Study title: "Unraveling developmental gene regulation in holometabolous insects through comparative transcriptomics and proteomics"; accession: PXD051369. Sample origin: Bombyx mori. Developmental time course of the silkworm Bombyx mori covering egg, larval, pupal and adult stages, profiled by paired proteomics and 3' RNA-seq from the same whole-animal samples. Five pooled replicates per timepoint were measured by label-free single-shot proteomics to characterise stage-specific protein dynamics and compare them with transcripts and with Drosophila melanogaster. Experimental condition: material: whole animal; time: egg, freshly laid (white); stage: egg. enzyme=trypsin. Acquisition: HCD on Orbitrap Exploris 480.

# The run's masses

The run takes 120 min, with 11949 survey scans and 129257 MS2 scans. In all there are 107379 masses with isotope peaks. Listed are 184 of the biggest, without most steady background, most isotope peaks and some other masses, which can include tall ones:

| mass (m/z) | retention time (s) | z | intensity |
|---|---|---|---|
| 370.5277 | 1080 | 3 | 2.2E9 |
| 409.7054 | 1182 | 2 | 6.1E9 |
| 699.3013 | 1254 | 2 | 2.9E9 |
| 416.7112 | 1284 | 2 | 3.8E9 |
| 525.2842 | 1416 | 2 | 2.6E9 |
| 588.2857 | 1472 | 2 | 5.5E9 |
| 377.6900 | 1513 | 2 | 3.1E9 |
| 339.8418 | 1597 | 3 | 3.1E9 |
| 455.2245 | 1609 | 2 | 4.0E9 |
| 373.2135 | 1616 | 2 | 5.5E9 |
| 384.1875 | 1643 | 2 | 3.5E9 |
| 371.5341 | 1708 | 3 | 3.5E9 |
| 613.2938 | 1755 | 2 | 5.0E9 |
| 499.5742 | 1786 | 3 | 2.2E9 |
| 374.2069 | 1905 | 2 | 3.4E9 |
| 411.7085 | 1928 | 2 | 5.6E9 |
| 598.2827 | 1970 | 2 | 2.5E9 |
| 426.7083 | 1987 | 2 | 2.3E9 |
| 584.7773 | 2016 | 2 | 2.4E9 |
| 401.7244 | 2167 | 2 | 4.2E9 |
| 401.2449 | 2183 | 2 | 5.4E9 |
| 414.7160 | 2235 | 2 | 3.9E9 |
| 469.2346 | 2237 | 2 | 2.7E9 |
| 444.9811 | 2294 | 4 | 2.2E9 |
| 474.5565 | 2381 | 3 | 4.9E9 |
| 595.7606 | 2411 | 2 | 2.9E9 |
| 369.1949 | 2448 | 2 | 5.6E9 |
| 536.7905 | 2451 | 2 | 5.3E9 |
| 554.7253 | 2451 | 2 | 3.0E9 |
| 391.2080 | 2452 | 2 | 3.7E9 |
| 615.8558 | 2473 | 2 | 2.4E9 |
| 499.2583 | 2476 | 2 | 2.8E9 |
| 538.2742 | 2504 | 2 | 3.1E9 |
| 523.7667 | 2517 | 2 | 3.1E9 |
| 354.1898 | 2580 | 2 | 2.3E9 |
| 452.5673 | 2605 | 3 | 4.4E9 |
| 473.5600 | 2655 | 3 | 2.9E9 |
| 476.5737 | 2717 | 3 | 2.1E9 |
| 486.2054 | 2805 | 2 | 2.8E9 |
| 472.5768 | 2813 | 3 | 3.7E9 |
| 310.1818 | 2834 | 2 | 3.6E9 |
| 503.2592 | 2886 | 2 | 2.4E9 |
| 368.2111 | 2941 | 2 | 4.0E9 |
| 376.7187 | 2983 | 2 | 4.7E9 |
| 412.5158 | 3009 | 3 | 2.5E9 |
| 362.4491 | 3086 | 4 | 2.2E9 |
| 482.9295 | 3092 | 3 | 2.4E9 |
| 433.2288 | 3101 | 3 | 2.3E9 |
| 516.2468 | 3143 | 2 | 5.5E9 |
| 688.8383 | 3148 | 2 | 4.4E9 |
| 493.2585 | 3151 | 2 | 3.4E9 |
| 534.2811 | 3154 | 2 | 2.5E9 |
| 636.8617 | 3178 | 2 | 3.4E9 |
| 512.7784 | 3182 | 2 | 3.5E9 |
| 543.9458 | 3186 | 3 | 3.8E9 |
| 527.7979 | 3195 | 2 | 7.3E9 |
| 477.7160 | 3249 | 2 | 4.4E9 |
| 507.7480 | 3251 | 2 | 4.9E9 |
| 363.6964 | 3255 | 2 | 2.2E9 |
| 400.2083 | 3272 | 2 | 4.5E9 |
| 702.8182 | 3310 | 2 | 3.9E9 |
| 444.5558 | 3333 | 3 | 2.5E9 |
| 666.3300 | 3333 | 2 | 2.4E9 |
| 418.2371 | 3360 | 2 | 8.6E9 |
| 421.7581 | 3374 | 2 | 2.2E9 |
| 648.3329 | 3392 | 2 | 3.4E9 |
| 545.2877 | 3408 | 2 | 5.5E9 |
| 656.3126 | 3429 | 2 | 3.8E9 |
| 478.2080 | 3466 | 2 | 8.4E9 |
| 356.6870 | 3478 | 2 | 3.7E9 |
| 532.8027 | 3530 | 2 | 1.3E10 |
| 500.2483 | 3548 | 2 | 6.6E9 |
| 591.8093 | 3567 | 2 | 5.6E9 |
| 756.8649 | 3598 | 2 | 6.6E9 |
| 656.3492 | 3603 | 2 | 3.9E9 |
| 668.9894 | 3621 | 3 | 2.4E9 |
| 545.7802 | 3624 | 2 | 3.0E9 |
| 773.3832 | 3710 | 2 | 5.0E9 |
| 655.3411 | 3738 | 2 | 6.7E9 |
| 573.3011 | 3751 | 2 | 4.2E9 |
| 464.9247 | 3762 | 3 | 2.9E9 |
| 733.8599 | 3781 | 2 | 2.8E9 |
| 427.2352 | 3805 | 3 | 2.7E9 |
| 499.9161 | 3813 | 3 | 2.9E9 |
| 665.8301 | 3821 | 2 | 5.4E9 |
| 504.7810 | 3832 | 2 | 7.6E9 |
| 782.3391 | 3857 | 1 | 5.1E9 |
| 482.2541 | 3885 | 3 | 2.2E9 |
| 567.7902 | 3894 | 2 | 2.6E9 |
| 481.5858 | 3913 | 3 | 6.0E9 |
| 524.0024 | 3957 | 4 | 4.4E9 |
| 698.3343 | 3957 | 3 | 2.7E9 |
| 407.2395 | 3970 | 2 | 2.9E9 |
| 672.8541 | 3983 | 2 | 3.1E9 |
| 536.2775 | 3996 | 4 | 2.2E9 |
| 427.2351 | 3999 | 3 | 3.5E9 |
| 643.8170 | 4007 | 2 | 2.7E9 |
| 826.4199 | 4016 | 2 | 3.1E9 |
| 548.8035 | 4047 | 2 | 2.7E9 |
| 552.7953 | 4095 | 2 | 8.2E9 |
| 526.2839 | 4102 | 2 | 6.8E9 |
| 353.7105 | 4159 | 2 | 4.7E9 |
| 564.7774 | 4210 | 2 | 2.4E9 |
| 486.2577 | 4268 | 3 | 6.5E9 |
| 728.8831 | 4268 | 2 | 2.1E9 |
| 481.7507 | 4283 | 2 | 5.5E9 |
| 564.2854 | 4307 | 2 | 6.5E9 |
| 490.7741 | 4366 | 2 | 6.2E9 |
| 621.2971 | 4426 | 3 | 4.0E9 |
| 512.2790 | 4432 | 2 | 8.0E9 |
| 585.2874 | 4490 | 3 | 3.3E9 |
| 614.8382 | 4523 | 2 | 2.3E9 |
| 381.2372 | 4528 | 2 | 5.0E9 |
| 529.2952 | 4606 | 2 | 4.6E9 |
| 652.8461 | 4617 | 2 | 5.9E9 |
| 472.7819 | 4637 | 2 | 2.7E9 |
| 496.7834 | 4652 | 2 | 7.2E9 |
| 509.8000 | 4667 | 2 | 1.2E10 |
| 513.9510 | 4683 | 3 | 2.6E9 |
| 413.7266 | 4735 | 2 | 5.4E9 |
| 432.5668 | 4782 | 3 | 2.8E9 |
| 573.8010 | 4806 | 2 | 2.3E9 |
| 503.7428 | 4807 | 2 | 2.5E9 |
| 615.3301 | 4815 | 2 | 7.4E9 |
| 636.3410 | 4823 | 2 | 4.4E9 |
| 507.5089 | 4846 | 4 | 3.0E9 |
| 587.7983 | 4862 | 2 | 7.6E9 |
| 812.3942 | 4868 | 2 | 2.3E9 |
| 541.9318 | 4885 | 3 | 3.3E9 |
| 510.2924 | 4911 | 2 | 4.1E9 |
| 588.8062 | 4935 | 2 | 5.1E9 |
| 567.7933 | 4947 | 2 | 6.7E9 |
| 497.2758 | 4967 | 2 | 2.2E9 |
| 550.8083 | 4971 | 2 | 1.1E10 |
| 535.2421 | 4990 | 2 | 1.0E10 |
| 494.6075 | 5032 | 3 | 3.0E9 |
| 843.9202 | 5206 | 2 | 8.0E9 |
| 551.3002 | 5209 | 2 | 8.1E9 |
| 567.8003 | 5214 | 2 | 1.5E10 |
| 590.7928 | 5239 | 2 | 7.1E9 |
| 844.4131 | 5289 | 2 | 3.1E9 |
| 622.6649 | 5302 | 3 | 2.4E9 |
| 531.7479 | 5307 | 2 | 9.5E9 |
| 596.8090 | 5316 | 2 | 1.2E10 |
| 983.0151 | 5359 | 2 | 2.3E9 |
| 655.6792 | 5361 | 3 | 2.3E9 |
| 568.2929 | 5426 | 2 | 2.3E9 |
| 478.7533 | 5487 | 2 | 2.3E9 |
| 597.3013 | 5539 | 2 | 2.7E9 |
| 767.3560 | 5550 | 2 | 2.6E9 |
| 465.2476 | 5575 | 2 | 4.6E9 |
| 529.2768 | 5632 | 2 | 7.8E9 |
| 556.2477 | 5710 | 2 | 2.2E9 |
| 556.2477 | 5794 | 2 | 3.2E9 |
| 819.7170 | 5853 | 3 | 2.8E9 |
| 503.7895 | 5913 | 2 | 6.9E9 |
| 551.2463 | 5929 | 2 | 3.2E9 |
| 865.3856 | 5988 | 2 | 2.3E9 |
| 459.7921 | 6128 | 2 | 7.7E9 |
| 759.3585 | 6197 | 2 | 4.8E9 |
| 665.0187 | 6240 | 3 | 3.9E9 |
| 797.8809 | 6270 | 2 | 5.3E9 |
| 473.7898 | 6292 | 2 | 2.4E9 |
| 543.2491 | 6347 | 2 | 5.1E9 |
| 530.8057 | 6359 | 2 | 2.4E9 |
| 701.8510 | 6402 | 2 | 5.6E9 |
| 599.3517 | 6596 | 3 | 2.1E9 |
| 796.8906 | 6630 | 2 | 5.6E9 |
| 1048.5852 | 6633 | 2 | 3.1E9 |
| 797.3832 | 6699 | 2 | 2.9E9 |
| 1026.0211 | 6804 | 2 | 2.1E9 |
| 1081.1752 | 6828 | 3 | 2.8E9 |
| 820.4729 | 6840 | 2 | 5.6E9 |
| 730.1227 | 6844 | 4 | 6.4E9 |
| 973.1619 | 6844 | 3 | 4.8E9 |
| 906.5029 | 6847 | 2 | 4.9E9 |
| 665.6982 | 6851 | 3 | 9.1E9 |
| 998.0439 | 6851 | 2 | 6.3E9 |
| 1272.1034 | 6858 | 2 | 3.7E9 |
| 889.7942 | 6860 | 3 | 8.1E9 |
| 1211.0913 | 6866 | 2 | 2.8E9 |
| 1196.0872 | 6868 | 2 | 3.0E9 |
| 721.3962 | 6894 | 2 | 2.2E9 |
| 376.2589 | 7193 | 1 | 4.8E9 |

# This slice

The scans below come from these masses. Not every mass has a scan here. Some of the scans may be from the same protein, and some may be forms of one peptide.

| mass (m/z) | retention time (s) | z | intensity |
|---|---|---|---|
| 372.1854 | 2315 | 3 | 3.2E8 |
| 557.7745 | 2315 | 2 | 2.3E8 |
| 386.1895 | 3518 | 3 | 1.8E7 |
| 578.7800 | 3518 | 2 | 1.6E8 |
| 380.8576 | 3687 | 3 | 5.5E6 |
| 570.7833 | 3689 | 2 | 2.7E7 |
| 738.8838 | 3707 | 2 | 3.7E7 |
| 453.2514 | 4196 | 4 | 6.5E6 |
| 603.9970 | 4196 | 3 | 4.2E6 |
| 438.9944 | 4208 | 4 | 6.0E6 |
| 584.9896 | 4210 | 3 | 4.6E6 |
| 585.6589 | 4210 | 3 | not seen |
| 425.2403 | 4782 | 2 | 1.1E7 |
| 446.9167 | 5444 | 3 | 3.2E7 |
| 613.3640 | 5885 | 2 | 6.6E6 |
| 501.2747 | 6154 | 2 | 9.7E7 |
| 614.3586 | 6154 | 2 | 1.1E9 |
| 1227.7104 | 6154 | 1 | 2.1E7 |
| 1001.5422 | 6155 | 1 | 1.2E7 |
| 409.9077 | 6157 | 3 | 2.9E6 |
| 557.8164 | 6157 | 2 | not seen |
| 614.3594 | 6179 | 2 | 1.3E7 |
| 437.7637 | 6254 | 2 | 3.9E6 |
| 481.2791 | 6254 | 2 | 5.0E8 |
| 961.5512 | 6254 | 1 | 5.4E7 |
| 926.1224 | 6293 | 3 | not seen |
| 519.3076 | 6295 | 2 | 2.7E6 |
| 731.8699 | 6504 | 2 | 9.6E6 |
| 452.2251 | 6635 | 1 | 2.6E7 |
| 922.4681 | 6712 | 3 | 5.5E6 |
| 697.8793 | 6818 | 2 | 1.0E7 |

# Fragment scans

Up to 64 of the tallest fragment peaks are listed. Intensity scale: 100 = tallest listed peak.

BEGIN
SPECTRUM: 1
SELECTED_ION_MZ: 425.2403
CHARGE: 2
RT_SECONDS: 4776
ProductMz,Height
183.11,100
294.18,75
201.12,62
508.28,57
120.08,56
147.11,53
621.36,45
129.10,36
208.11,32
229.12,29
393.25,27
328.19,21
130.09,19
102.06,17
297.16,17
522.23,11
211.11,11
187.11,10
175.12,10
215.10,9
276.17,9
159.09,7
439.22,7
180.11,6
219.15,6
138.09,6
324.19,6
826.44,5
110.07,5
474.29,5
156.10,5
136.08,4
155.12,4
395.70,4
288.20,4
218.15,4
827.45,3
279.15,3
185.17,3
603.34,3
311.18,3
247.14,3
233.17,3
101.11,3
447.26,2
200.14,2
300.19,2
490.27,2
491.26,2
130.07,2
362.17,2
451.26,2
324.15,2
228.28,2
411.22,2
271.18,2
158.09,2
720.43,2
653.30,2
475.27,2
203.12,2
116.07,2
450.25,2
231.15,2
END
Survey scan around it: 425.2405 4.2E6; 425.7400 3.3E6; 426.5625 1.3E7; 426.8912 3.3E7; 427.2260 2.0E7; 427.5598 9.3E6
Fragment assignments:
y1 +K: 147.11
y2 +F: 294.18
y3 +V: 393.25
y4 +D: 508.28
y5 +L: 621.36
y5(2+): 311.18
y6 +V: 720.43
b2 +EV: 229.12
y1-H2O: 129.10
y1-NH3: 130.09
y2-H2O: 276.17
y4-H2O: 490.27
b2-H2O: 211.11
b3-H2O: 324.19
b4-H2O: 439.22
a1: 102.06
a2: 201.12
DV-CO internal: 187.11
DV internal: 215.10
VF-CO internal: 219.15
VF internal: 247.14
VLD internal: 328.19
DVF internal: 362.17
immonium K: 101.11
immonium F: 120.08
First choice: EVLDVFK
Conf.: 0.99
Could also be: -
Source protein: Bleomycin hydrolase (A0A8R2M3A8)

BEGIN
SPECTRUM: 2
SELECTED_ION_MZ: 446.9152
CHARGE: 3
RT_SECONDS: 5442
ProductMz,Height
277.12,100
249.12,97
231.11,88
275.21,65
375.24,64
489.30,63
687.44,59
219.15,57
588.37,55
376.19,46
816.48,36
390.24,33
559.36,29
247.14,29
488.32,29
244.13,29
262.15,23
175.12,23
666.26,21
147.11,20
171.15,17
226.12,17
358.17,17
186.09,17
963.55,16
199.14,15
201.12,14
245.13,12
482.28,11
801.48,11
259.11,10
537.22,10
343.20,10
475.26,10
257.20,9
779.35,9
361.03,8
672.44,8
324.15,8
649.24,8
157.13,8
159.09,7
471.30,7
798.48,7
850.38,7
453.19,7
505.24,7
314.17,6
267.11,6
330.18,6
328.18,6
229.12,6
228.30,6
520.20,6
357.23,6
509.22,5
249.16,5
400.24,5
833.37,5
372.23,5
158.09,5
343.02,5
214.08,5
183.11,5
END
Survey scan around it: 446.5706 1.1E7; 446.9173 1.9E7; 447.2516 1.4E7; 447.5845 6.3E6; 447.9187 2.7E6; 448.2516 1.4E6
Fragment assignments:
y1 +K: 147.11
y2 +K: 275.21
y3 +D: 390.24
y4 +V: 489.30
y5 +V: 588.37
y6 +V: 687.44
y7 +E: 816.48
y8 +F: 963.55
y8(2+): 482.28
b2 +EF: 277.12
b3 +V: 376.19
y2-H2O: 257.20
y3-H2O: 372.23
y4-H2O: 471.30
y7-H2O: 798.48
b2-H2O: 259.11
b3-H2O: 358.17
b4-H2O: 505.24
a2: 249.12
VV-CO internal: 171.15
VV internal: 199.14
EV-CO internal: 201.12
FV-CO internal: 219.15
EV internal: 229.12
DK internal: 244.13
FV internal: 247.14
VVD internal: 314.17
EVV internal: 328.18
VDK internal: 343.20
VFEV internal: 475.26
First choice: EFVFEVVVDKK
Conf.: 0.99
Could also be: -
Source protein: Bleomycin hydrolase (A0A8R2M3A8)

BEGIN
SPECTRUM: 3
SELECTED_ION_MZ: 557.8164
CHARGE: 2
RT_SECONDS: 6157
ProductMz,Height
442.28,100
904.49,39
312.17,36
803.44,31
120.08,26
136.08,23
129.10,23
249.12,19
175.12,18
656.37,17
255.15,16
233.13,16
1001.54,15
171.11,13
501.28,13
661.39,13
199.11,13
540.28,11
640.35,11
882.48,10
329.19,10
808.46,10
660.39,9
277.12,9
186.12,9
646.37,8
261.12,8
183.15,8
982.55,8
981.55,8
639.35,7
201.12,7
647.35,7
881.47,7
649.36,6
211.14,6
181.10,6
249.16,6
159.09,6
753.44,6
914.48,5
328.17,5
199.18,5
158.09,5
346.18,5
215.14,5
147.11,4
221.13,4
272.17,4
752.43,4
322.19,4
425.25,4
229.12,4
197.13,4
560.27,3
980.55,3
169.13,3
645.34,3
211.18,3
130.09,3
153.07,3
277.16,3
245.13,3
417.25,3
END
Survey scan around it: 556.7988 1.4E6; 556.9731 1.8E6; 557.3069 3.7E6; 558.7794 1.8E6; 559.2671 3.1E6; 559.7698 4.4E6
Fragment assignments:
y1 +R: 175.12
y2 +P: 272.17
y3 +G: 329.19
y4 +I: 442.28
y6 +VD: 656.37
y7 +F: 803.44
y8 +T: 904.49
y9 +P: 1001.54
y9(2+): 501.28
b2 +IP: 211.14
y1-NH3: 158.09
y2-NH3: 255.15
y3-NH3: 312.17
y4-NH3: 425.25
y5-NH3: 540.28
y6-NH3: 639.35
a2: 183.15
IG internal: 171.11
PT-H2O internal: 181.10
PT internal: 199.11
DI-CO internal: 201.12
TF-CO internal: 221.13
DI internal: 229.12
TF internal: 249.12
PTF-H2O internal: 328.17
PTF internal: 346.18
PTFVD internal: 560.27
immonium F: 120.08
First choice: IPTFVDIGPR
Conf.: 0.99
Could also be: -
Source protein: SHSP domain-containing protein (A0A8R2LV58)

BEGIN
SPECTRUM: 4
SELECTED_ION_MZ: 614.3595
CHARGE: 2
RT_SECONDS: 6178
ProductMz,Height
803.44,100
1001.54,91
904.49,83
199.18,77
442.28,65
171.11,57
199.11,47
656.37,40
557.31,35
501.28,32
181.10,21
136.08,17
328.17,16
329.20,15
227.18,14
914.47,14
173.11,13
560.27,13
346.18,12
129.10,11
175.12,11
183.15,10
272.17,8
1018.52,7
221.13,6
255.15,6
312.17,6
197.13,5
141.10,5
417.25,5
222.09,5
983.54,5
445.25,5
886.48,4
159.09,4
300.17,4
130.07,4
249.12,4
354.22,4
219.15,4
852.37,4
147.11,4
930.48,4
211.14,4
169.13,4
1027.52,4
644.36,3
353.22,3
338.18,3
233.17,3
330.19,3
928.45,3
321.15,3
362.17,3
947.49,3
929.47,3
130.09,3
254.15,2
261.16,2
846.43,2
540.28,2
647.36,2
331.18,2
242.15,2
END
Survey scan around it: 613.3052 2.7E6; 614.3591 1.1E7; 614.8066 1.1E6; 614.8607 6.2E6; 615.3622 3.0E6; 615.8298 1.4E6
Against scan 3, the neutral mass is about 113.09 Da heavier. Shared peaks include scan 3's y2, y3, y4, y6, y7, y8, y9 and y9(2+).
Fragment assignments:
y1 +R: 175.12
y2 +P: 272.17
y3 +G: 329.20
y4 +I: 442.28
y5 +D: 557.31
y6 +V: 656.37
y7 +F: 803.44
y8 +T: 904.49
y9 +P: 1001.54
y9(2+): 501.28
b2 +LI: 227.18
y2-NH3: 255.15
y3-NH3: 312.17
y5-NH3: 540.28
y8-H2O: 886.48
y9-H2O: 983.54
a2: 199.18
IG internal: 171.11
PT-H2O internal: 181.10
IP-CO internal: 183.15
PT internal: 199.11
IP internal: 211.14
TF-CO internal: 221.13
TF internal: 249.12
PTF-H2O internal: 328.17
PTF internal: 346.18
FVD internal: 362.17
PTFV internal: 445.25
PTFVD internal: 560.27
First choice: LIPTFVDIGPR
Conf.: 0.99
Could also be: -
Source protein: SHSP domain-containing protein (A0A8R2LV58)

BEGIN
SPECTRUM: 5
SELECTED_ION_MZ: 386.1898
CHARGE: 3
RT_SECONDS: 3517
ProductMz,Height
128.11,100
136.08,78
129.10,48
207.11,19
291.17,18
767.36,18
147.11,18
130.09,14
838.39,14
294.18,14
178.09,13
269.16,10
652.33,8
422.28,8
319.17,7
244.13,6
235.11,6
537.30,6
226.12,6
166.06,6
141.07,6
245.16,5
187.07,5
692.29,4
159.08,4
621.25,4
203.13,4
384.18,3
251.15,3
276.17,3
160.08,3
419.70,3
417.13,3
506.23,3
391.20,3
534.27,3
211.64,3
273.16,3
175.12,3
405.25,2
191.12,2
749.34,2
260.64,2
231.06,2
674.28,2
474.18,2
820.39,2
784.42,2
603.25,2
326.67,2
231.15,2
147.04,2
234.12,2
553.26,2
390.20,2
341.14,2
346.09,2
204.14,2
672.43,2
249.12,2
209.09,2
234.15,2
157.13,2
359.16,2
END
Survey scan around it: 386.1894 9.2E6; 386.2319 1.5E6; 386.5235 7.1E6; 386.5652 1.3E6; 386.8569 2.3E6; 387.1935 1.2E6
Fragment assignments:
y1 +K: 147.11
y2 +F: 294.18
y3 +K: 422.28
y3(2+): 211.64
y4 +D: 537.30
y4(2+): 269.16
y5 +D: 652.33
y5(2+): 326.67
y6 +D: 767.36
y6(2+): 384.18
y7 +A: 838.39
y7(2+): 419.70
b2 +(ac)-IY: 319.17
b3 +A: 390.20
y1-H2O: 129.10
y1-NH3: 130.09
y2-H2O: 276.17
y3-NH3: 405.25
y3-NH3(2+): 203.13
y4-NH3(2+): 260.64
y6-H2O: 749.34
y7-H2O: 820.39
a1: 128.11
a2: 291.17
AD-CO internal: 159.08
AD internal: 187.07
DD internal: 231.06
DK internal: 244.13
DDD internal: 346.09
DDK internal: 359.16
DKF internal: 391.20
ADDD internal: 417.13
DDDK internal: 474.18
DDKF internal: 506.23
immonium Y: 136.08
First choice: (ac)-IYADDDKFK
Conf.: 0.85
Could also be: -
Source protein: SHSP domain-containing protein (A0A8R2LV58)

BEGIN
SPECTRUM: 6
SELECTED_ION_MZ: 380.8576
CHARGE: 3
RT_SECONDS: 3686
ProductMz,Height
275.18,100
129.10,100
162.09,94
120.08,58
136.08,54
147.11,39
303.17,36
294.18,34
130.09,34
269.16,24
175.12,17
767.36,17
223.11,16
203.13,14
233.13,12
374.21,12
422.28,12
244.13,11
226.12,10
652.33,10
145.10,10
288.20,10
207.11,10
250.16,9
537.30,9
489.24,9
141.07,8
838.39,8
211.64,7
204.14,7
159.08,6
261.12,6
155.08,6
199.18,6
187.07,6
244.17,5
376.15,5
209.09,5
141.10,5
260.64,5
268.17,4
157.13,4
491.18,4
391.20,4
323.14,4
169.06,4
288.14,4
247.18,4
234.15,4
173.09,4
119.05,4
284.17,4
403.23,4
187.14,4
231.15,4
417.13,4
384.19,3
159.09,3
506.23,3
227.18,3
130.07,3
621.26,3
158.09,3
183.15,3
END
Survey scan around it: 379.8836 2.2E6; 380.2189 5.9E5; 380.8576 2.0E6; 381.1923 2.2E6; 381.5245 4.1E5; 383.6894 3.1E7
Against scan 5, the neutral mass is about 16.00 Da lighter. Shared peaks include that scan's y3, y3(2+), y4, y4(2+), y5, y6, y6(2+) and y7. Moved by the same mass: scan 5's b2 to 303.17, b3 to 374.21.
Fragment assignments:
y1 +K: 147.11
y2 +F: 294.18
y3 +K: 422.28
y3(2+): 211.64
y4 +D: 537.30
y4(2+): 269.16
y5 +D: 652.33
y6 +D: 767.36
y6(2+): 384.19
y7 +A: 838.39
b2 +(+26)-IY: 303.17
b3 +A: 374.21
b4 +D: 489.24
y1-H2O: 129.10
y1-NH3: 130.09
y3-NH3(2+): 203.13
y4-NH3(2+): 260.64
a2: 275.18
AD-CO internal: 159.08
AD internal: 187.07
DK internal: 244.13
DKF internal: 391.20
ADDD internal: 417.13
DDKF internal: 506.23
immonium F: 120.08
immonium Y: 136.08
First choice: (+26)-IYADDDKFK
Conf.: 0.90
Could also be: -
Source protein: SHSP domain-containing protein (A0A8R2LV58)

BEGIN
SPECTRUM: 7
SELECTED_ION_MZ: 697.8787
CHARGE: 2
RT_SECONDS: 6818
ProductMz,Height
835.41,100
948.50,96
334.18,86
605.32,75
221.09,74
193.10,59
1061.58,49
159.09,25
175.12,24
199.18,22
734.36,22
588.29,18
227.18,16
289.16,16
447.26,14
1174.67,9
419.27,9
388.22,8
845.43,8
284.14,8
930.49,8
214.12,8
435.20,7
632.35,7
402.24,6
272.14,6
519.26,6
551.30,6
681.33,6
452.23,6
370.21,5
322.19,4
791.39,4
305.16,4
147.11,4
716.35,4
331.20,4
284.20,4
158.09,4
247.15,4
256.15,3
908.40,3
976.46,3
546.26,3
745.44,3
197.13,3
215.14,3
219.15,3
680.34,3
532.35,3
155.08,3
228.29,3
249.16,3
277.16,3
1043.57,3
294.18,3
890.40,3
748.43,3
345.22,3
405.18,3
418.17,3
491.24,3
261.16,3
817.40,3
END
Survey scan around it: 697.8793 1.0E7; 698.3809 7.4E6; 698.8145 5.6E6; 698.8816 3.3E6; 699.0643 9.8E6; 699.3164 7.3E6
Fragment assignments:
y1 +R: 175.12
y2 +F: 322.19
y4 +PW: 605.32
y5 +E: 734.36
y6 +T: 835.41
y7 +L: 948.50
y8 +L: 1061.58
y9 +L: 1174.67
b2 +GY: 221.09
b3 +L: 334.18
b4 +L: 447.26
y1-NH3: 158.09
y2-NH3: 305.16
y3-NH3: 491.24
y4-NH3: 588.29
y5-H2O: 716.35
y6-H2O: 817.40
y7-H2O: 930.49
y8-H2O: 1043.57
a2: 193.10
a4: 419.27
LL-CO internal: 199.18
LL internal: 227.18
YL-CO internal: 249.16
PW-CO internal: 256.15
YL internal: 277.16
PW internal: 284.14
immonium W: 159.09
First choice: GYLLLTEPWFR
Conf.: 0.99
Could also be: -
Source protein: Bleomycin hydrolase (A0A8R2M3A8)

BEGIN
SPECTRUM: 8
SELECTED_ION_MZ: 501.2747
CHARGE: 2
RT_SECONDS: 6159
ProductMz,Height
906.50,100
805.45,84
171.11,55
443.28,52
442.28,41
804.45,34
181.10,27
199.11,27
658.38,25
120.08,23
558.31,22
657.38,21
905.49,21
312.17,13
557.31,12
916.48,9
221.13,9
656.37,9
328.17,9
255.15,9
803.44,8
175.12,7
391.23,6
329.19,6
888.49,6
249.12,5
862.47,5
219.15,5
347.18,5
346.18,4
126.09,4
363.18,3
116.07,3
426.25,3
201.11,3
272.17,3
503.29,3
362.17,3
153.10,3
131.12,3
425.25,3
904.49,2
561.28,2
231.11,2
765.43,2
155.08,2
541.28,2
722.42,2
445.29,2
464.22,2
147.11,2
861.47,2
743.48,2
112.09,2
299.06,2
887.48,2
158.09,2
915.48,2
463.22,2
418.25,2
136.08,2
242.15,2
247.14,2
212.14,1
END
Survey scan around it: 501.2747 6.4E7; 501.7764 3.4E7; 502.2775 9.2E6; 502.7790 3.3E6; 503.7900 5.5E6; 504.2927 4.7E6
Against scan 3, this peptide measures about 113.08 Da lighter. Recurring here: scan 3's y1, y2, y3, y4, y6, y7 and y8.
Fragment assignments:
y1 +R: 175.12
y2 +P: 272.17
y3 +G: 329.19
y4 +I: 442.28
y5 +D: 557.31
y6 +V: 656.37
y7 +F: 803.44
y8 +T: 904.49
b2 +PT: 199.11
b3 +F: 346.18
y1-NH3: 158.09
y2-NH3: 255.15
y3-NH3: 312.17
y4-NH3: 425.25
b2-H2O: 181.10
b3-H2O: 328.17
a2: 171.11
FVD internal: 362.17
TFVD internal: 463.22
immonium R-NH3: 112.09
immonium F: 120.08
First choice: PTFVDIGPR
Conf.: 0.99
Could also be: -
Source protein: SHSP domain-containing protein (A0A8R2LV58)

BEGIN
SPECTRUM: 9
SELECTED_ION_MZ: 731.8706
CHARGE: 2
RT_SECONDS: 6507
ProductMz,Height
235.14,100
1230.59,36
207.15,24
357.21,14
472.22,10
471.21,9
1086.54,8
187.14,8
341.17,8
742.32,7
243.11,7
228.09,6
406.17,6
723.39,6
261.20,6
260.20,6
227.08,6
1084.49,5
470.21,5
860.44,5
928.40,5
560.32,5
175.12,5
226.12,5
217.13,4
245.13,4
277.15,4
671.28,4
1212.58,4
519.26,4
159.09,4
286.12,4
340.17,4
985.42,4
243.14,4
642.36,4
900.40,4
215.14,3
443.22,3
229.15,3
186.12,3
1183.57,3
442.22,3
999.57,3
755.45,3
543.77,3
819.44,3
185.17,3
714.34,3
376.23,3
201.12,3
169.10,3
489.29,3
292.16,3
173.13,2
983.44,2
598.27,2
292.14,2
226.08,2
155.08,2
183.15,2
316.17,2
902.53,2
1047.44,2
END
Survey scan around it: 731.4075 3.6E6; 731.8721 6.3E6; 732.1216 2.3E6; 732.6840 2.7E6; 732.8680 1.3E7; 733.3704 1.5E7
Fragment assignments: none
First choice: none found

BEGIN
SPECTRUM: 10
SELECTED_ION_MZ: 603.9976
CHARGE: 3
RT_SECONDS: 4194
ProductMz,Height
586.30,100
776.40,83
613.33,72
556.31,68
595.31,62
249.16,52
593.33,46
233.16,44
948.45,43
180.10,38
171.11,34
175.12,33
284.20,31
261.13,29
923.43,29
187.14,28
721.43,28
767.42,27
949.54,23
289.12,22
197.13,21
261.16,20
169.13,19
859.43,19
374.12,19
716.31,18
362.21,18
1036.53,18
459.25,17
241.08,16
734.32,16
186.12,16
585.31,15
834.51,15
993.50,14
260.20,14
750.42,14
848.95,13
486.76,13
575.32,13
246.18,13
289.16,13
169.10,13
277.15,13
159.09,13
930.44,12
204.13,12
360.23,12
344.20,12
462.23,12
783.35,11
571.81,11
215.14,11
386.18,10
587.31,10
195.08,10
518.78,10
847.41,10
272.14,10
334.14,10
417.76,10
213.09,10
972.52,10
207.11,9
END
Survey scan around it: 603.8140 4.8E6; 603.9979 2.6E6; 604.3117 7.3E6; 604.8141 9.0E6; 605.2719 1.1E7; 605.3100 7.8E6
Fragment assignments: none
First choice: unassigned

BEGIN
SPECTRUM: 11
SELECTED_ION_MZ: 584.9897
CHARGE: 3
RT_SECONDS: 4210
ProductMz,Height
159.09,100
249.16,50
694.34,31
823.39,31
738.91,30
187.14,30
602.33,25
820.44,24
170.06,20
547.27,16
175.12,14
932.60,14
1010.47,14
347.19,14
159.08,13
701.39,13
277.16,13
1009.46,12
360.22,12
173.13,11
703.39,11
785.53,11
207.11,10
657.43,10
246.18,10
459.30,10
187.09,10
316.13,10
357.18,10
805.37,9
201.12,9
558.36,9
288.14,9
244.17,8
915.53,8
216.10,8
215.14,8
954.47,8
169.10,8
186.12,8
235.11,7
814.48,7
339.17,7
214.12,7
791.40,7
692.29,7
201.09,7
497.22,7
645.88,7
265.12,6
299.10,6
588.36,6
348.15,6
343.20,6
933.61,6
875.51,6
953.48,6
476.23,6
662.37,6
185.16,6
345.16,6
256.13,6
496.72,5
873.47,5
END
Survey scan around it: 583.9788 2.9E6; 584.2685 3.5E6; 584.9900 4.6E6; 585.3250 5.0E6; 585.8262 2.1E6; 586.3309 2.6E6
Fragment assignments:
y2 +VK: 246.18
y3 +N: 360.22
y4 +V: 459.30
y5 +V: 558.36
y6 +V: 657.43
y7 +K: 785.53
y8 +F: 932.60
y10(2+) +DK: 588.36
y11(2+) +D: 645.88
y12(2+) +D: 703.39
y13(2+) +A: 738.91
y14(2+) +Y: 820.44
b2 +IY: 277.16
y3-NH3: 343.20
a2: 249.16
First choice: IYADDDKFKVVVNVK
Conf.: 0.99
Could also be: -
Source protein: SHSP domain-containing protein (A0A8R2LV58)
Likely also present: SAWEFAEAEK, 2+, precursor 584.27. Ions: b2 159.08, b3 345.16, y3 347.19, y5 547.27, y6 694.34, y7 823.39, y8 1009.46

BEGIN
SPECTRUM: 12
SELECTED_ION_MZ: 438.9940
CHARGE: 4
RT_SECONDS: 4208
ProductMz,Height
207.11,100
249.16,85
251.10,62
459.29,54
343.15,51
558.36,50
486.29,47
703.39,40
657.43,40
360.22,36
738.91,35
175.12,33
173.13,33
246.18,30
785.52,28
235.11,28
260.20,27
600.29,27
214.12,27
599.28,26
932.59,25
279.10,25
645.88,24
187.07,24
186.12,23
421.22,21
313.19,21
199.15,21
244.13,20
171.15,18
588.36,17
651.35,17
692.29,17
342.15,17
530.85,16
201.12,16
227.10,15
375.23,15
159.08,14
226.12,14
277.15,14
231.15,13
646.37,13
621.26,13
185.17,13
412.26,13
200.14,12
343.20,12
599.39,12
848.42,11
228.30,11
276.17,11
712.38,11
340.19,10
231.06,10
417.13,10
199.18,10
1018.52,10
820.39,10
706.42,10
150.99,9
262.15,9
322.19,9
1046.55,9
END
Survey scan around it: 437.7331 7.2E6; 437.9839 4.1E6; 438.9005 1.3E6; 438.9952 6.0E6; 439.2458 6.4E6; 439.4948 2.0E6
The same neutral mass as scan 11, at another charge and at about the same time. Shared peaks include scan 11's y5, y6, y7, y8, y10(2+), y11(2+), y12(2+) and y13(2+).
Fragment assignments:
y2 +VK: 246.18
y3 +N: 360.22
y4 +V: 459.29
y5 +V: 558.36
y6 +V: 657.43
y7 +K: 785.52
y8 +F: 932.59
y9(2+) +K: 530.85
y10(2+) +D: 588.36
y11(2+) +D: 645.88
y12(2+) +D: 703.39
y13(2+) +A: 738.91
b2 +IY: 277.15
y3-NH3: 343.20
a2: 249.16
VVN internal: 313.19
VVVN internal: 412.26
ADDD internal: 417.13
First choice: IYADDDKFKVVVNVK
Conf.: 0.99
Could also be: -
Source protein: SHSP domain-containing protein (A0A8R2LV58)

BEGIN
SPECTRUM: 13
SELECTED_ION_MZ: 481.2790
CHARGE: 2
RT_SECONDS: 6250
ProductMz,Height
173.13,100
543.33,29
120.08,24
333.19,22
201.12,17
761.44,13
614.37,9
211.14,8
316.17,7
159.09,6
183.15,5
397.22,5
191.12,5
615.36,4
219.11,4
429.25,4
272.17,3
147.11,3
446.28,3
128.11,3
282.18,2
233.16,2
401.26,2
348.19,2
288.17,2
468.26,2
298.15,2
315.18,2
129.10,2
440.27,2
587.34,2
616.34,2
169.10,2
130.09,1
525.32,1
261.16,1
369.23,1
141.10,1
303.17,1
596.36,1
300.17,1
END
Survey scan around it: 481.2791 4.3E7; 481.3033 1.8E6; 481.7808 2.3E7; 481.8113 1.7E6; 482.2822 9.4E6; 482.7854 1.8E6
Fragment assignments:
y1 +K: 147.11
y2 +W: 333.19
y3 +L: 446.28
y4 +P: 543.33
y4(2+): 272.17
y5 +A: 614.37
y6 +F: 761.44
b2 +SL: 201.12
b3 +F: 348.19
y1-H2O: 129.10
y1-NH3: 130.09
y2-H2O: 315.18
y2-NH3: 316.17
y3-NH3: 429.25
y4-H2O: 525.32
a2: 173.13
AP-CO internal: 141.10
AP internal: 169.10
PL-CO internal: 183.15
FA-CO internal: 191.12
PL internal: 211.14
FA internal: 219.11
LF-CO internal: 233.16
LF internal: 261.16
APL internal: 282.18
LW internal: 300.17
PLW internal: 397.22
APLW internal: 468.26
immonium F: 120.08
immonium W: 159.09
First choice: SLFAPLWK
Conf.: 0.99
Could also be: -
Source protein: SHSP domain-containing protein (A0A8R2LV58)

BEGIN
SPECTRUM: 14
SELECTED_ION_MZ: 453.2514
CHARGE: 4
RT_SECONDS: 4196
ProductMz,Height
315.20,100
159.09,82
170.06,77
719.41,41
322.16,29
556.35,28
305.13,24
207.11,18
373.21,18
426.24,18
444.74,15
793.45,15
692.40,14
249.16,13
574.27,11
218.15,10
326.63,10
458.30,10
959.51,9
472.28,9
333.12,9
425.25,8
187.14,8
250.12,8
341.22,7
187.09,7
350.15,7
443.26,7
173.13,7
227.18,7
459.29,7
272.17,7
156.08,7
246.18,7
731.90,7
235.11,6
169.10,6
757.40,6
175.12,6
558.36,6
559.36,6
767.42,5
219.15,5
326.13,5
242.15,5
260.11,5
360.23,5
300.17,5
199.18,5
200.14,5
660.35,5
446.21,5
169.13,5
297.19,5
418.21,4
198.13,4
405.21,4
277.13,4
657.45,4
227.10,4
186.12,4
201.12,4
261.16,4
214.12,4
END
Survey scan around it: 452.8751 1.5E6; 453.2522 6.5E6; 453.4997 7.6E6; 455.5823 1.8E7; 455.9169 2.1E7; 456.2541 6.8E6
Fragment assignments:
y2 +VK: 246.18
y3 +N: 360.23
y4 +V: 459.29
y5 +V: 558.36
y9(2+): 559.36
y12(2+) +DDD: 731.90
y13(2+) +A: 767.42
b10(3+): 418.21
a2: 249.16
First choice: IYADDDKFK(cam)VVVNVK
Conf.: 0.20
Could also be: IYADDDK(cam)FKVVVNVK (confidence 0.15)
These differ only in where the modification sits.
Source protein: SHSP domain-containing protein (A0A8R2LV58), if the peptide is right

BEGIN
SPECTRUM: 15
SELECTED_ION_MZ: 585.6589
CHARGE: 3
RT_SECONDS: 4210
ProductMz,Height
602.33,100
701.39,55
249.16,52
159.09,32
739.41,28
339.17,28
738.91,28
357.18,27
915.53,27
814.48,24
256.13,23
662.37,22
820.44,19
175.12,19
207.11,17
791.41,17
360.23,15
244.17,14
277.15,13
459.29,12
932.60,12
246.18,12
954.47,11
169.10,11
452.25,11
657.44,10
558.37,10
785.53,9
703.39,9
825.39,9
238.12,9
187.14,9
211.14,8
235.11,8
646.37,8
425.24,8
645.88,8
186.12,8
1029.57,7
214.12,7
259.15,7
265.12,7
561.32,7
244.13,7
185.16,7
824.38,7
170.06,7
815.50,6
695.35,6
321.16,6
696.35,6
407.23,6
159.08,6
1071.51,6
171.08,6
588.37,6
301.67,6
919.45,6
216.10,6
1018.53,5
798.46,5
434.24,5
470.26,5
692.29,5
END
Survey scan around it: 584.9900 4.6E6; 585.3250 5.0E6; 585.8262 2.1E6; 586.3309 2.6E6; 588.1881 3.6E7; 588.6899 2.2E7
Fragment assignments:
y2 +VK: 246.18
y3 +N: 360.23
y4 +V: 459.29
y5 +V: 558.37
y6 +V: 657.44
y7 +K: 785.53
y8 +F: 932.60
y10(2+) +DK: 588.37
y11(2+) +D: 645.88
y12(2+) +D: 703.39
y13(2+) +A: 738.91
y14(2+) +Y: 820.44
b2 +IY: 277.15
b2-H2O: 259.15
a2: 249.16
y11(2+) 13C: 646.37
y13(2+) 13C: 739.41
First choice: IYADDDKFKVVVNVK as its M+2 isotope
Conf.: 0.99
Could also be: -
Source protein: SHSP domain-containing protein (A0A8R2LV58)

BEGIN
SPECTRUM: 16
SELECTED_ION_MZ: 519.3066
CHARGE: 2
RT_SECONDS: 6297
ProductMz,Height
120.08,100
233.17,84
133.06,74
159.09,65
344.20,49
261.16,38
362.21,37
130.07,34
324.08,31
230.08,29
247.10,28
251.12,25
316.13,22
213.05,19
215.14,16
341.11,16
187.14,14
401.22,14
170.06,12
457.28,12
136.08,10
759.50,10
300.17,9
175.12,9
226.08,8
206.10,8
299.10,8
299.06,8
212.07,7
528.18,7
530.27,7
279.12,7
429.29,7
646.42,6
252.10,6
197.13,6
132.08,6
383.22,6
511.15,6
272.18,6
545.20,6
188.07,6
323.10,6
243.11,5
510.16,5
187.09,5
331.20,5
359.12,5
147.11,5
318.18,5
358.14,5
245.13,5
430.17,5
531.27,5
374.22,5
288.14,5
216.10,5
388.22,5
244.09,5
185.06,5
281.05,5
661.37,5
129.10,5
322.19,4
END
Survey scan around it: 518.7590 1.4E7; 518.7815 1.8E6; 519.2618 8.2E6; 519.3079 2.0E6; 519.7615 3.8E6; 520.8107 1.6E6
Fragment assignments:
y1 +K: 147.11
y6: 646.42
y7 +L: 759.50
b2 +MF: 279.12
y1-H2O: 129.10
y4-NH3(2+): 215.14
a2: 251.12
immonium F: 120.08
First choice: MFLSLSIVK
Conf.: 0.90
Could also be: -
Source protein: Uncharacterized protein (A0A8R2LW80)

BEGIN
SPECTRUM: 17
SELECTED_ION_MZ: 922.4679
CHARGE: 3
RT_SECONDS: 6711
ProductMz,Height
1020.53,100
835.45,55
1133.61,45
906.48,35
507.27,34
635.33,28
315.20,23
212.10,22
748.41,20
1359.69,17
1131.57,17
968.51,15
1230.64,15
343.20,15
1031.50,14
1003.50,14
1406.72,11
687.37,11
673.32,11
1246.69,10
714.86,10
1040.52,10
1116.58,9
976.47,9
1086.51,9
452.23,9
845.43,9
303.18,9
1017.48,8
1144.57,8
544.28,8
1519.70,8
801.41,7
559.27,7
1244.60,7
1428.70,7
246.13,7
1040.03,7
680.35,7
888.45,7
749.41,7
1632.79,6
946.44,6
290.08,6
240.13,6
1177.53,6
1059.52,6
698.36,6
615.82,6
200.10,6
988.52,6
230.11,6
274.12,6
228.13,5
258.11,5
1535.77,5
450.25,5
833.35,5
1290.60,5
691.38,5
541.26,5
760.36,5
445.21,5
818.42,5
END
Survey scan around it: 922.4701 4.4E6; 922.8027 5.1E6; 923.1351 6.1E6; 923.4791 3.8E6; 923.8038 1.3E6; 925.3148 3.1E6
Fragment assignments:
y2 +QR: 303.18
y3 +F: 450.25
y4 +G: 507.27
y5 +Q: 635.33
y6 +L: 748.41
y7 +S: 835.45
y8 +A: 906.48
y9 +N: 1020.53
y10 +I: 1133.61
y11 +L: 1246.69
y12 +C(cam): 1406.72
y13 +E: 1535.77
y18(2+): 1040.03
b3 +ATG: 230.11
b4 +I: 343.20
b6 +SE: 559.27
b7 +K: 687.37
b10 +PPS: 968.51
b11 +Y: 1131.57
b12 +V: 1230.64
b12(2+): 615.82
b13 +E: 1359.69
b13(2+): 680.35
b14 +C(cam): 1519.70
b14(2+): 760.36
b15 +L: 1632.79
y7-NH3: 818.42
y9-NH3: 1003.50
y10-NH3: 1116.58
b3-H2O: 212.10
b6-H2O: 541.26
a4: 315.20
IN internal: 228.13
C(cam)L-CO internal: 246.13
C(cam)L internal: 274.12
EC(cam) internal: 290.08
PPSYV internal: 544.28
PPSYVE internal: 673.32
First choice: ATGISEKPPSYVEC(cam)LINASLQGFQR
Conf.: 0.99
Could also be: -
Source protein: Uncharacterized protein (A0A8R2LW80)

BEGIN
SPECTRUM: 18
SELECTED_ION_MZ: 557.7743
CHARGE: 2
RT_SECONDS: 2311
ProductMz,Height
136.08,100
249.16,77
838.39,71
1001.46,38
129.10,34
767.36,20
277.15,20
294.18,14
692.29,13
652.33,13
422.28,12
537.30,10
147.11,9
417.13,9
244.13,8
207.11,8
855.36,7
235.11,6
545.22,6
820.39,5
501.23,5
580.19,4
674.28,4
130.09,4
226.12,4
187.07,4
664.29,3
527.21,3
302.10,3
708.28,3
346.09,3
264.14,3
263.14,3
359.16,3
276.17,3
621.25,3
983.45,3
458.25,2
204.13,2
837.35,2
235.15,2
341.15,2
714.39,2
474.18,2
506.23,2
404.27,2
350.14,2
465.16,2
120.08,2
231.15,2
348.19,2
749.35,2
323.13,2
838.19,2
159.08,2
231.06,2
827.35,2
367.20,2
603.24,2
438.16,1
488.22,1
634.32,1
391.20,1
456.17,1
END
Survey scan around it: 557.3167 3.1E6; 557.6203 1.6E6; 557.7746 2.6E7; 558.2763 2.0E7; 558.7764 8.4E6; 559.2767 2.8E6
Relative to scan 6, the neutral mass is about 26.02 Da lighter. Shared peaks include that scan's y1, y2, y3, y4, y5, y6 and y7. Shifted by that mass: that scan's b2 to 277.15, b3 to 348.19.
Fragment assignments:
y1 +K: 147.11
y2 +F: 294.18
y3 +K: 422.28
y4 +D: 537.30
y5 +D: 652.33
y6 +D: 767.36
y7 +A: 838.39
y8 +Y: 1001.46
y8(2+): 501.23
b2 +IY: 277.15
b3 +A: 348.19
y1-H2O: 129.10
y1-NH3: 130.09
y2-H2O: 276.17
y3-H2O: 404.27
y5-H2O: 634.32
y6-H2O: 749.35
y7-H2O: 820.39
y8-H2O: 983.45
a2: 249.16
AD-CO internal: 159.08
AD internal: 187.07
YA-CO internal: 207.11
DD internal: 231.06
YA internal: 235.11
DK internal: 244.13
ADD internal: 302.10
DDD internal: 346.09
YAD internal: 350.14
DDK internal: 359.16
DKF internal: 391.20
ADDD internal: 417.13
YADD internal: 465.16
DDDK internal: 474.18
DDKF internal: 506.23
immonium F: 120.08
immonium Y: 136.08
First choice: IYADDDKFK
Conf.: 0.99
Could also be: -
Source protein: SHSP domain-containing protein (A0A8R2LV58)

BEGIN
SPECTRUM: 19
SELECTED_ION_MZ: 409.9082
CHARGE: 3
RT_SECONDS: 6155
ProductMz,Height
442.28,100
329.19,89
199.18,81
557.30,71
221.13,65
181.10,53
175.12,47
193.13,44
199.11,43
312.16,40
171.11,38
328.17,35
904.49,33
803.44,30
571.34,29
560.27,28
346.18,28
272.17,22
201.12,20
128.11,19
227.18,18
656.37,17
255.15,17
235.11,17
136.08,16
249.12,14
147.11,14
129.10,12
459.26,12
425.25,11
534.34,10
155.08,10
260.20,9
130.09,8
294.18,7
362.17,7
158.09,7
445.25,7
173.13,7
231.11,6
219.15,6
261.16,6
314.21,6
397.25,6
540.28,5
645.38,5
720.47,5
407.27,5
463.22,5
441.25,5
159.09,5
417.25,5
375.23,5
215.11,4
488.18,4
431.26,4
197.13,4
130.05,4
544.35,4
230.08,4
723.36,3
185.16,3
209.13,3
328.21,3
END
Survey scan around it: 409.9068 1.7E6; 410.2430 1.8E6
Same neutral mass as scan 4, in a different charge state and at about the same time. Recurring here: that scan's y1, y2, y3, y4, y5, y6, y7 and y8.
Fragment assignments:
y1 +R: 175.12
y2 +P: 272.17
y3 +G: 329.19
y4 +I: 442.28
y5 +D: 557.30
y6 +V: 656.37
y7 +F: 803.44
y8 +T: 904.49
b2 +LI: 227.18
y1-NH3: 158.09
y2-NH3: 255.15
y4-NH3: 425.25
y5-NH3: 540.28
b4-H2O: 407.27
a2: 199.18
GP internal: 155.08
IG internal: 171.11
PT-H2O internal: 181.10
PT internal: 199.11
TF-CO internal: 221.13
TF-H2O internal: 231.11
TF internal: 249.12
PTF-H2O internal: 328.17
PTF internal: 346.18
FVD internal: 362.17
PTFV internal: 445.25
IPTF internal: 459.26
TFVD internal: 463.22
PTFVD internal: 560.27
First choice: LIPTFVDIGPR
Conf.: 0.99
Could also be: -
Source protein: SHSP domain-containing protein (A0A8R2LV58)

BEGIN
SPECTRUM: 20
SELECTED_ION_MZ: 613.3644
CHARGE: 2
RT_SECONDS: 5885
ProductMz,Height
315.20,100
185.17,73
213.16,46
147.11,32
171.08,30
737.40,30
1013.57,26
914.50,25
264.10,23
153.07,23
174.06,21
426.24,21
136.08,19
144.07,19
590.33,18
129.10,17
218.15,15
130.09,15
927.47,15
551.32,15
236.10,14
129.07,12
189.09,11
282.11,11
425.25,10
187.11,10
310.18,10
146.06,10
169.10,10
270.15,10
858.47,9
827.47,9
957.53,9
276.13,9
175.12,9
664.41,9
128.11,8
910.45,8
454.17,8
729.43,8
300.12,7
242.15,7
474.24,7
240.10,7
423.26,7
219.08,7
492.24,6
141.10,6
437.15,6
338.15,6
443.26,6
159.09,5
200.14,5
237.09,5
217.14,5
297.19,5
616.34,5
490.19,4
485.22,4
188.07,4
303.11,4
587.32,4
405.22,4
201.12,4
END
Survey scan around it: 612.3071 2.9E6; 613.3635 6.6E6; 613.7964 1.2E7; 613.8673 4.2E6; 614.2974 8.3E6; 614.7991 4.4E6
Fragment assignments:
y1 +K: 147.11
y2 +Y: 310.18
y3 +L: 423.26
y5 +GA: 551.32
y6 +L: 664.41
y7 +Y: 827.47
y8 +S: 914.50
y9 +V: 1013.57
b2 +IV: 213.16
y1-H2O: 129.10
y1-NH3: 130.09
a2: 185.17
LGA internal: 242.15
YLGA internal: 405.22
immonium Y: 136.08
First choice: IVVSYLGALYK
Conf.: 0.99
Could also be: -
Source protein: Uncharacterized protein (A0A8R2LW80)

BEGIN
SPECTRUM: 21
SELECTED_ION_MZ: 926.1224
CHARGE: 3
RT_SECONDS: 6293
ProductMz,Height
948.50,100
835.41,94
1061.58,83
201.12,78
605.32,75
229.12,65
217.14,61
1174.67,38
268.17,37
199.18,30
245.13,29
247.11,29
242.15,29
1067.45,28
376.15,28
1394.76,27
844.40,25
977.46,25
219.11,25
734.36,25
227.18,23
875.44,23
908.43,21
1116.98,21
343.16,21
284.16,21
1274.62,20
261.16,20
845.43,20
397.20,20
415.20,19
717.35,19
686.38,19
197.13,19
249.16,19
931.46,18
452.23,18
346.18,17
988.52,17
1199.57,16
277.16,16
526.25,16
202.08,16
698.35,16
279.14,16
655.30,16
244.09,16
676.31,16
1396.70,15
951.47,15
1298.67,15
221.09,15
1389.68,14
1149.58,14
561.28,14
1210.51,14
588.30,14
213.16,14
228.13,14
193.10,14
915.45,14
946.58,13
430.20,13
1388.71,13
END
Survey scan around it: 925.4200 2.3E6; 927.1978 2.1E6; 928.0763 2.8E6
Against scan 7, this peptide measures about 1381.60 Da heavier. The peaks in common include that scan's y4, y5, y6, y7, y8 and y9.
Fragment assignments:
y4: 605.32
y5 +E: 734.36
y6 +T: 835.41
y7 +L: 948.50
y8 +L: 1061.58
y9 +L: 1174.67
y11 +GY: 1394.76
y21(2+): 1274.62
b2 +VE: 229.12
b3 +N: 343.16
b4 +S: 430.20
y4-NH3: 588.30
y7-NH3: 931.46
a2: 201.12
NSSS internal: 376.15
First choice: VENSSSDKEYDKGYLLLTEPWFR
Conf.: 0.90
Could also be: -
Source protein: Bleomycin hydrolase (A0A8R2M3A8)

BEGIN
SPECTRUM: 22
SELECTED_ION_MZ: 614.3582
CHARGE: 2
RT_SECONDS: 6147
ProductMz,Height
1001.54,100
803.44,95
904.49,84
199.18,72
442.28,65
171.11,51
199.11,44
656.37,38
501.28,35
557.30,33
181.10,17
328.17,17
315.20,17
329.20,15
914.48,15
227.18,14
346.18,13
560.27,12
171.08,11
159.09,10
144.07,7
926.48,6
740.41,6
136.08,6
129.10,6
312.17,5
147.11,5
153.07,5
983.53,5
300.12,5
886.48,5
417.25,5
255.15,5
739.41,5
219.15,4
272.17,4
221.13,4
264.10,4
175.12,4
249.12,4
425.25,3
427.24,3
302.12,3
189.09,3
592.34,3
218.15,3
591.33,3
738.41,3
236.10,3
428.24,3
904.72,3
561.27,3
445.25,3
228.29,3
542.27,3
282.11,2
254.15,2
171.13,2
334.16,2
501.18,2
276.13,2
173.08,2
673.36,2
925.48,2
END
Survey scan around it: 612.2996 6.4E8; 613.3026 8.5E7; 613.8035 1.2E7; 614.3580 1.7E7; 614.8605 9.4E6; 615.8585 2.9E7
The same neutral mass as scan 19, at another charge and at about the same time. Recurring here: scan 19's y1, y2, y3, y4, y5, y6, y7 and y8.
Fragment assignments:
y1 +R: 175.12
y2 +P: 272.17
y3 +G: 329.20
y4 +I: 442.28
y5 +D: 557.30
y6 +V: 656.37
y7 +F: 803.44
y8 +T: 904.49
y9 +P: 1001.54
y9(2+): 501.28
b2 +LI: 227.18
y2-NH3: 255.15
y3-NH3: 312.17
y4-NH3: 425.25
y8-H2O: 886.48
y9-H2O: 983.53
a2: 199.18
IG internal: 171.11
PT-H2O internal: 181.10
PT internal: 199.11
TF-CO internal: 221.13
TF internal: 249.12
PTF-H2O internal: 328.17
PTF internal: 346.18
PTFVD internal: 560.27
PTFVDI internal: 673.36
First choice: LIPTFVDIGPR
Conf.: 0.99
Could also be: -
Source protein: SHSP domain-containing protein (A0A8R2LV58)

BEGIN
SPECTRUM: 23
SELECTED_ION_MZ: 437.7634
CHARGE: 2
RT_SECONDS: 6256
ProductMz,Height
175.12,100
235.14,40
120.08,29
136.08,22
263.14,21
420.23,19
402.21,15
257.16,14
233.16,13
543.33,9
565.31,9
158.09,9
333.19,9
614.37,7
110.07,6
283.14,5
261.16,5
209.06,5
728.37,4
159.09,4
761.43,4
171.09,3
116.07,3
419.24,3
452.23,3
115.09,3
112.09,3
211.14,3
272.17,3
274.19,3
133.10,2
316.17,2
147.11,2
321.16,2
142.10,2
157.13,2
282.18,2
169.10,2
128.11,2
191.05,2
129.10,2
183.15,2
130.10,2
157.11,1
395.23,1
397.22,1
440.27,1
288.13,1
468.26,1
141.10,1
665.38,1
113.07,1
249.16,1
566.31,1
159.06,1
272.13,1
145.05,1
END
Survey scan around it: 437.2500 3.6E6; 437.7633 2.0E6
Compared with scan 13, this peptide measures about 87.03 Da lighter. The two peak together, so the shorter may have broken off the longer in the ion source. Recurring here: scan 13's y1, y2, y4, y4(2+), y5 and y6. Moved by the same mass: scan 13's b3 to 261.16 (b2 here).
Fragment assignments:
y1 +K: 147.11
y2 +W: 333.19
y4 +PL: 543.33
y4(2+): 272.17
y5 +A: 614.37
y6 +F: 761.43
b2 +LF: 261.16
y1-H2O: 129.10
y2-NH3: 316.17
a2: 233.16
APL internal: 282.18
PLW internal: 397.22
APLW internal: 468.26
immonium F: 120.08
immonium W: 159.09
First choice: LFAPLWK
Conf.: 0.70
Could also be: -
Source protein: SHSP domain-containing protein (A0A8R2LV58), if the peptide is right

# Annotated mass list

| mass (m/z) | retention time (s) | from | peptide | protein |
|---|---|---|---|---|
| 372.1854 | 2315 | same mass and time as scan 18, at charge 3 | IYADDDKFK | SHSP domain-containing protein (A0A8R2LV58) |
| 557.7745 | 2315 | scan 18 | IYADDDKFK | SHSP domain-containing protein (A0A8R2LV58) |
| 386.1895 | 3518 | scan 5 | (ac)-IYADDDKFK | SHSP domain-containing protein (A0A8R2LV58) |
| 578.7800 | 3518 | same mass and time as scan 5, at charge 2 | (ac)-IYADDDKFK | SHSP domain-containing protein (A0A8R2LV58) |
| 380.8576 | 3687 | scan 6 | (+26)-IYADDDKFK | SHSP domain-containing protein (A0A8R2LV58) |
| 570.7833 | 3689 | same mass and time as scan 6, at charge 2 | (+26)-IYADDDKFK | SHSP domain-containing protein (A0A8R2LV58) |
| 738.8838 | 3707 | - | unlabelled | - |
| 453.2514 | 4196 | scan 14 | IYADDDKFK(cam)VVVNVK (only a guess) | SHSP domain-containing protein (A0A8R2LV58), if the peptide is right |
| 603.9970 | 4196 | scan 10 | unlabelled | - |
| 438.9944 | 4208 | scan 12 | IYADDDKFKVVVNVK | SHSP domain-containing protein (A0A8R2LV58) |
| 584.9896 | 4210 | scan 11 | IYADDDKFKVVVNVK | SHSP domain-containing protein (A0A8R2LV58) |
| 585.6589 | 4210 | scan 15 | IYADDDKFKVVVNVK as its M+2 isotope | SHSP domain-containing protein (A0A8R2LV58) |
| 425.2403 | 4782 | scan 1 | EVLDVFK | Bleomycin hydrolase (A0A8R2M3A8) |
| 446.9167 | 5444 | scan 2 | EFVFEVVVDKK | Bleomycin hydrolase (A0A8R2M3A8) |
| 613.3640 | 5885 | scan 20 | IVVSYLGALYK | Uncharacterized protein (A0A8R2LW80) |
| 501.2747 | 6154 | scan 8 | PTFVDIGPR | SHSP domain-containing protein (A0A8R2LV58) |
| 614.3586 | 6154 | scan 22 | LIPTFVDIGPR | SHSP domain-containing protein (A0A8R2LV58) |
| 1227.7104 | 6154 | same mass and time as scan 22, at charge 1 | LIPTFVDIGPR | SHSP domain-containing protein (A0A8R2LV58) |
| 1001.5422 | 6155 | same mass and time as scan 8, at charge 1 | PTFVDIGPR | SHSP domain-containing protein (A0A8R2LV58) |
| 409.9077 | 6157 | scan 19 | LIPTFVDIGPR | SHSP domain-containing protein (A0A8R2LV58) |
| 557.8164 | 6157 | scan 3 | IPTFVDIGPR | SHSP domain-containing protein (A0A8R2LV58) |
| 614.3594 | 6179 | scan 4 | LIPTFVDIGPR | SHSP domain-containing protein (A0A8R2LV58) |
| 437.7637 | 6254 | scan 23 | LFAPLWK (uncertain) | SHSP domain-containing protein (A0A8R2LV58), if the peptide is right |
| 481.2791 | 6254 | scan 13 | SLFAPLWK | SHSP domain-containing protein (A0A8R2LV58) |
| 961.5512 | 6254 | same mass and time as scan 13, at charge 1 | SLFAPLWK | SHSP domain-containing protein (A0A8R2LV58) |
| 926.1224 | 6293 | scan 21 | VENSSSDKEYDKGYLLLTEPWFR | Bleomycin hydrolase (A0A8R2M3A8) |
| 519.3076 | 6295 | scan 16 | MFLSLSIVK | Uncharacterized protein (A0A8R2LW80) |
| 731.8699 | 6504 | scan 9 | unlabelled | - |
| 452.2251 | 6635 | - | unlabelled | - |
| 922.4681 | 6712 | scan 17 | ATGISEKPPSYVEC(cam)LINASLQGFQR | Uncharacterized protein (A0A8R2LW80) |
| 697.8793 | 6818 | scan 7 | GYLLLTEPWFR | Bleomycin hydrolase (A0A8R2M3A8) |

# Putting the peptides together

- Scans 1, 2, 7 and 21: 4 peptides of Bleomycin hydrolase (A0A8R2M3A8). These scans cover residues 414-447 and 452-458 of its 481 residues.
- Scans 3, 4, 5, 6, 8, 11, 12, 13, 15, 18, 19 and 22: 6 peptides of SHSP domain-containing protein (A0A8R2LV58). These scans cover residues 52-85 of its 241 residues. Scans 14 and 23 may belong here too.
- Scans 16, 17 and 20: 3 peptides of Uncharacterized protein (A0A8R2LW80). These scans cover residues 128-138, 146-154 and 207-231 of its 257 residues.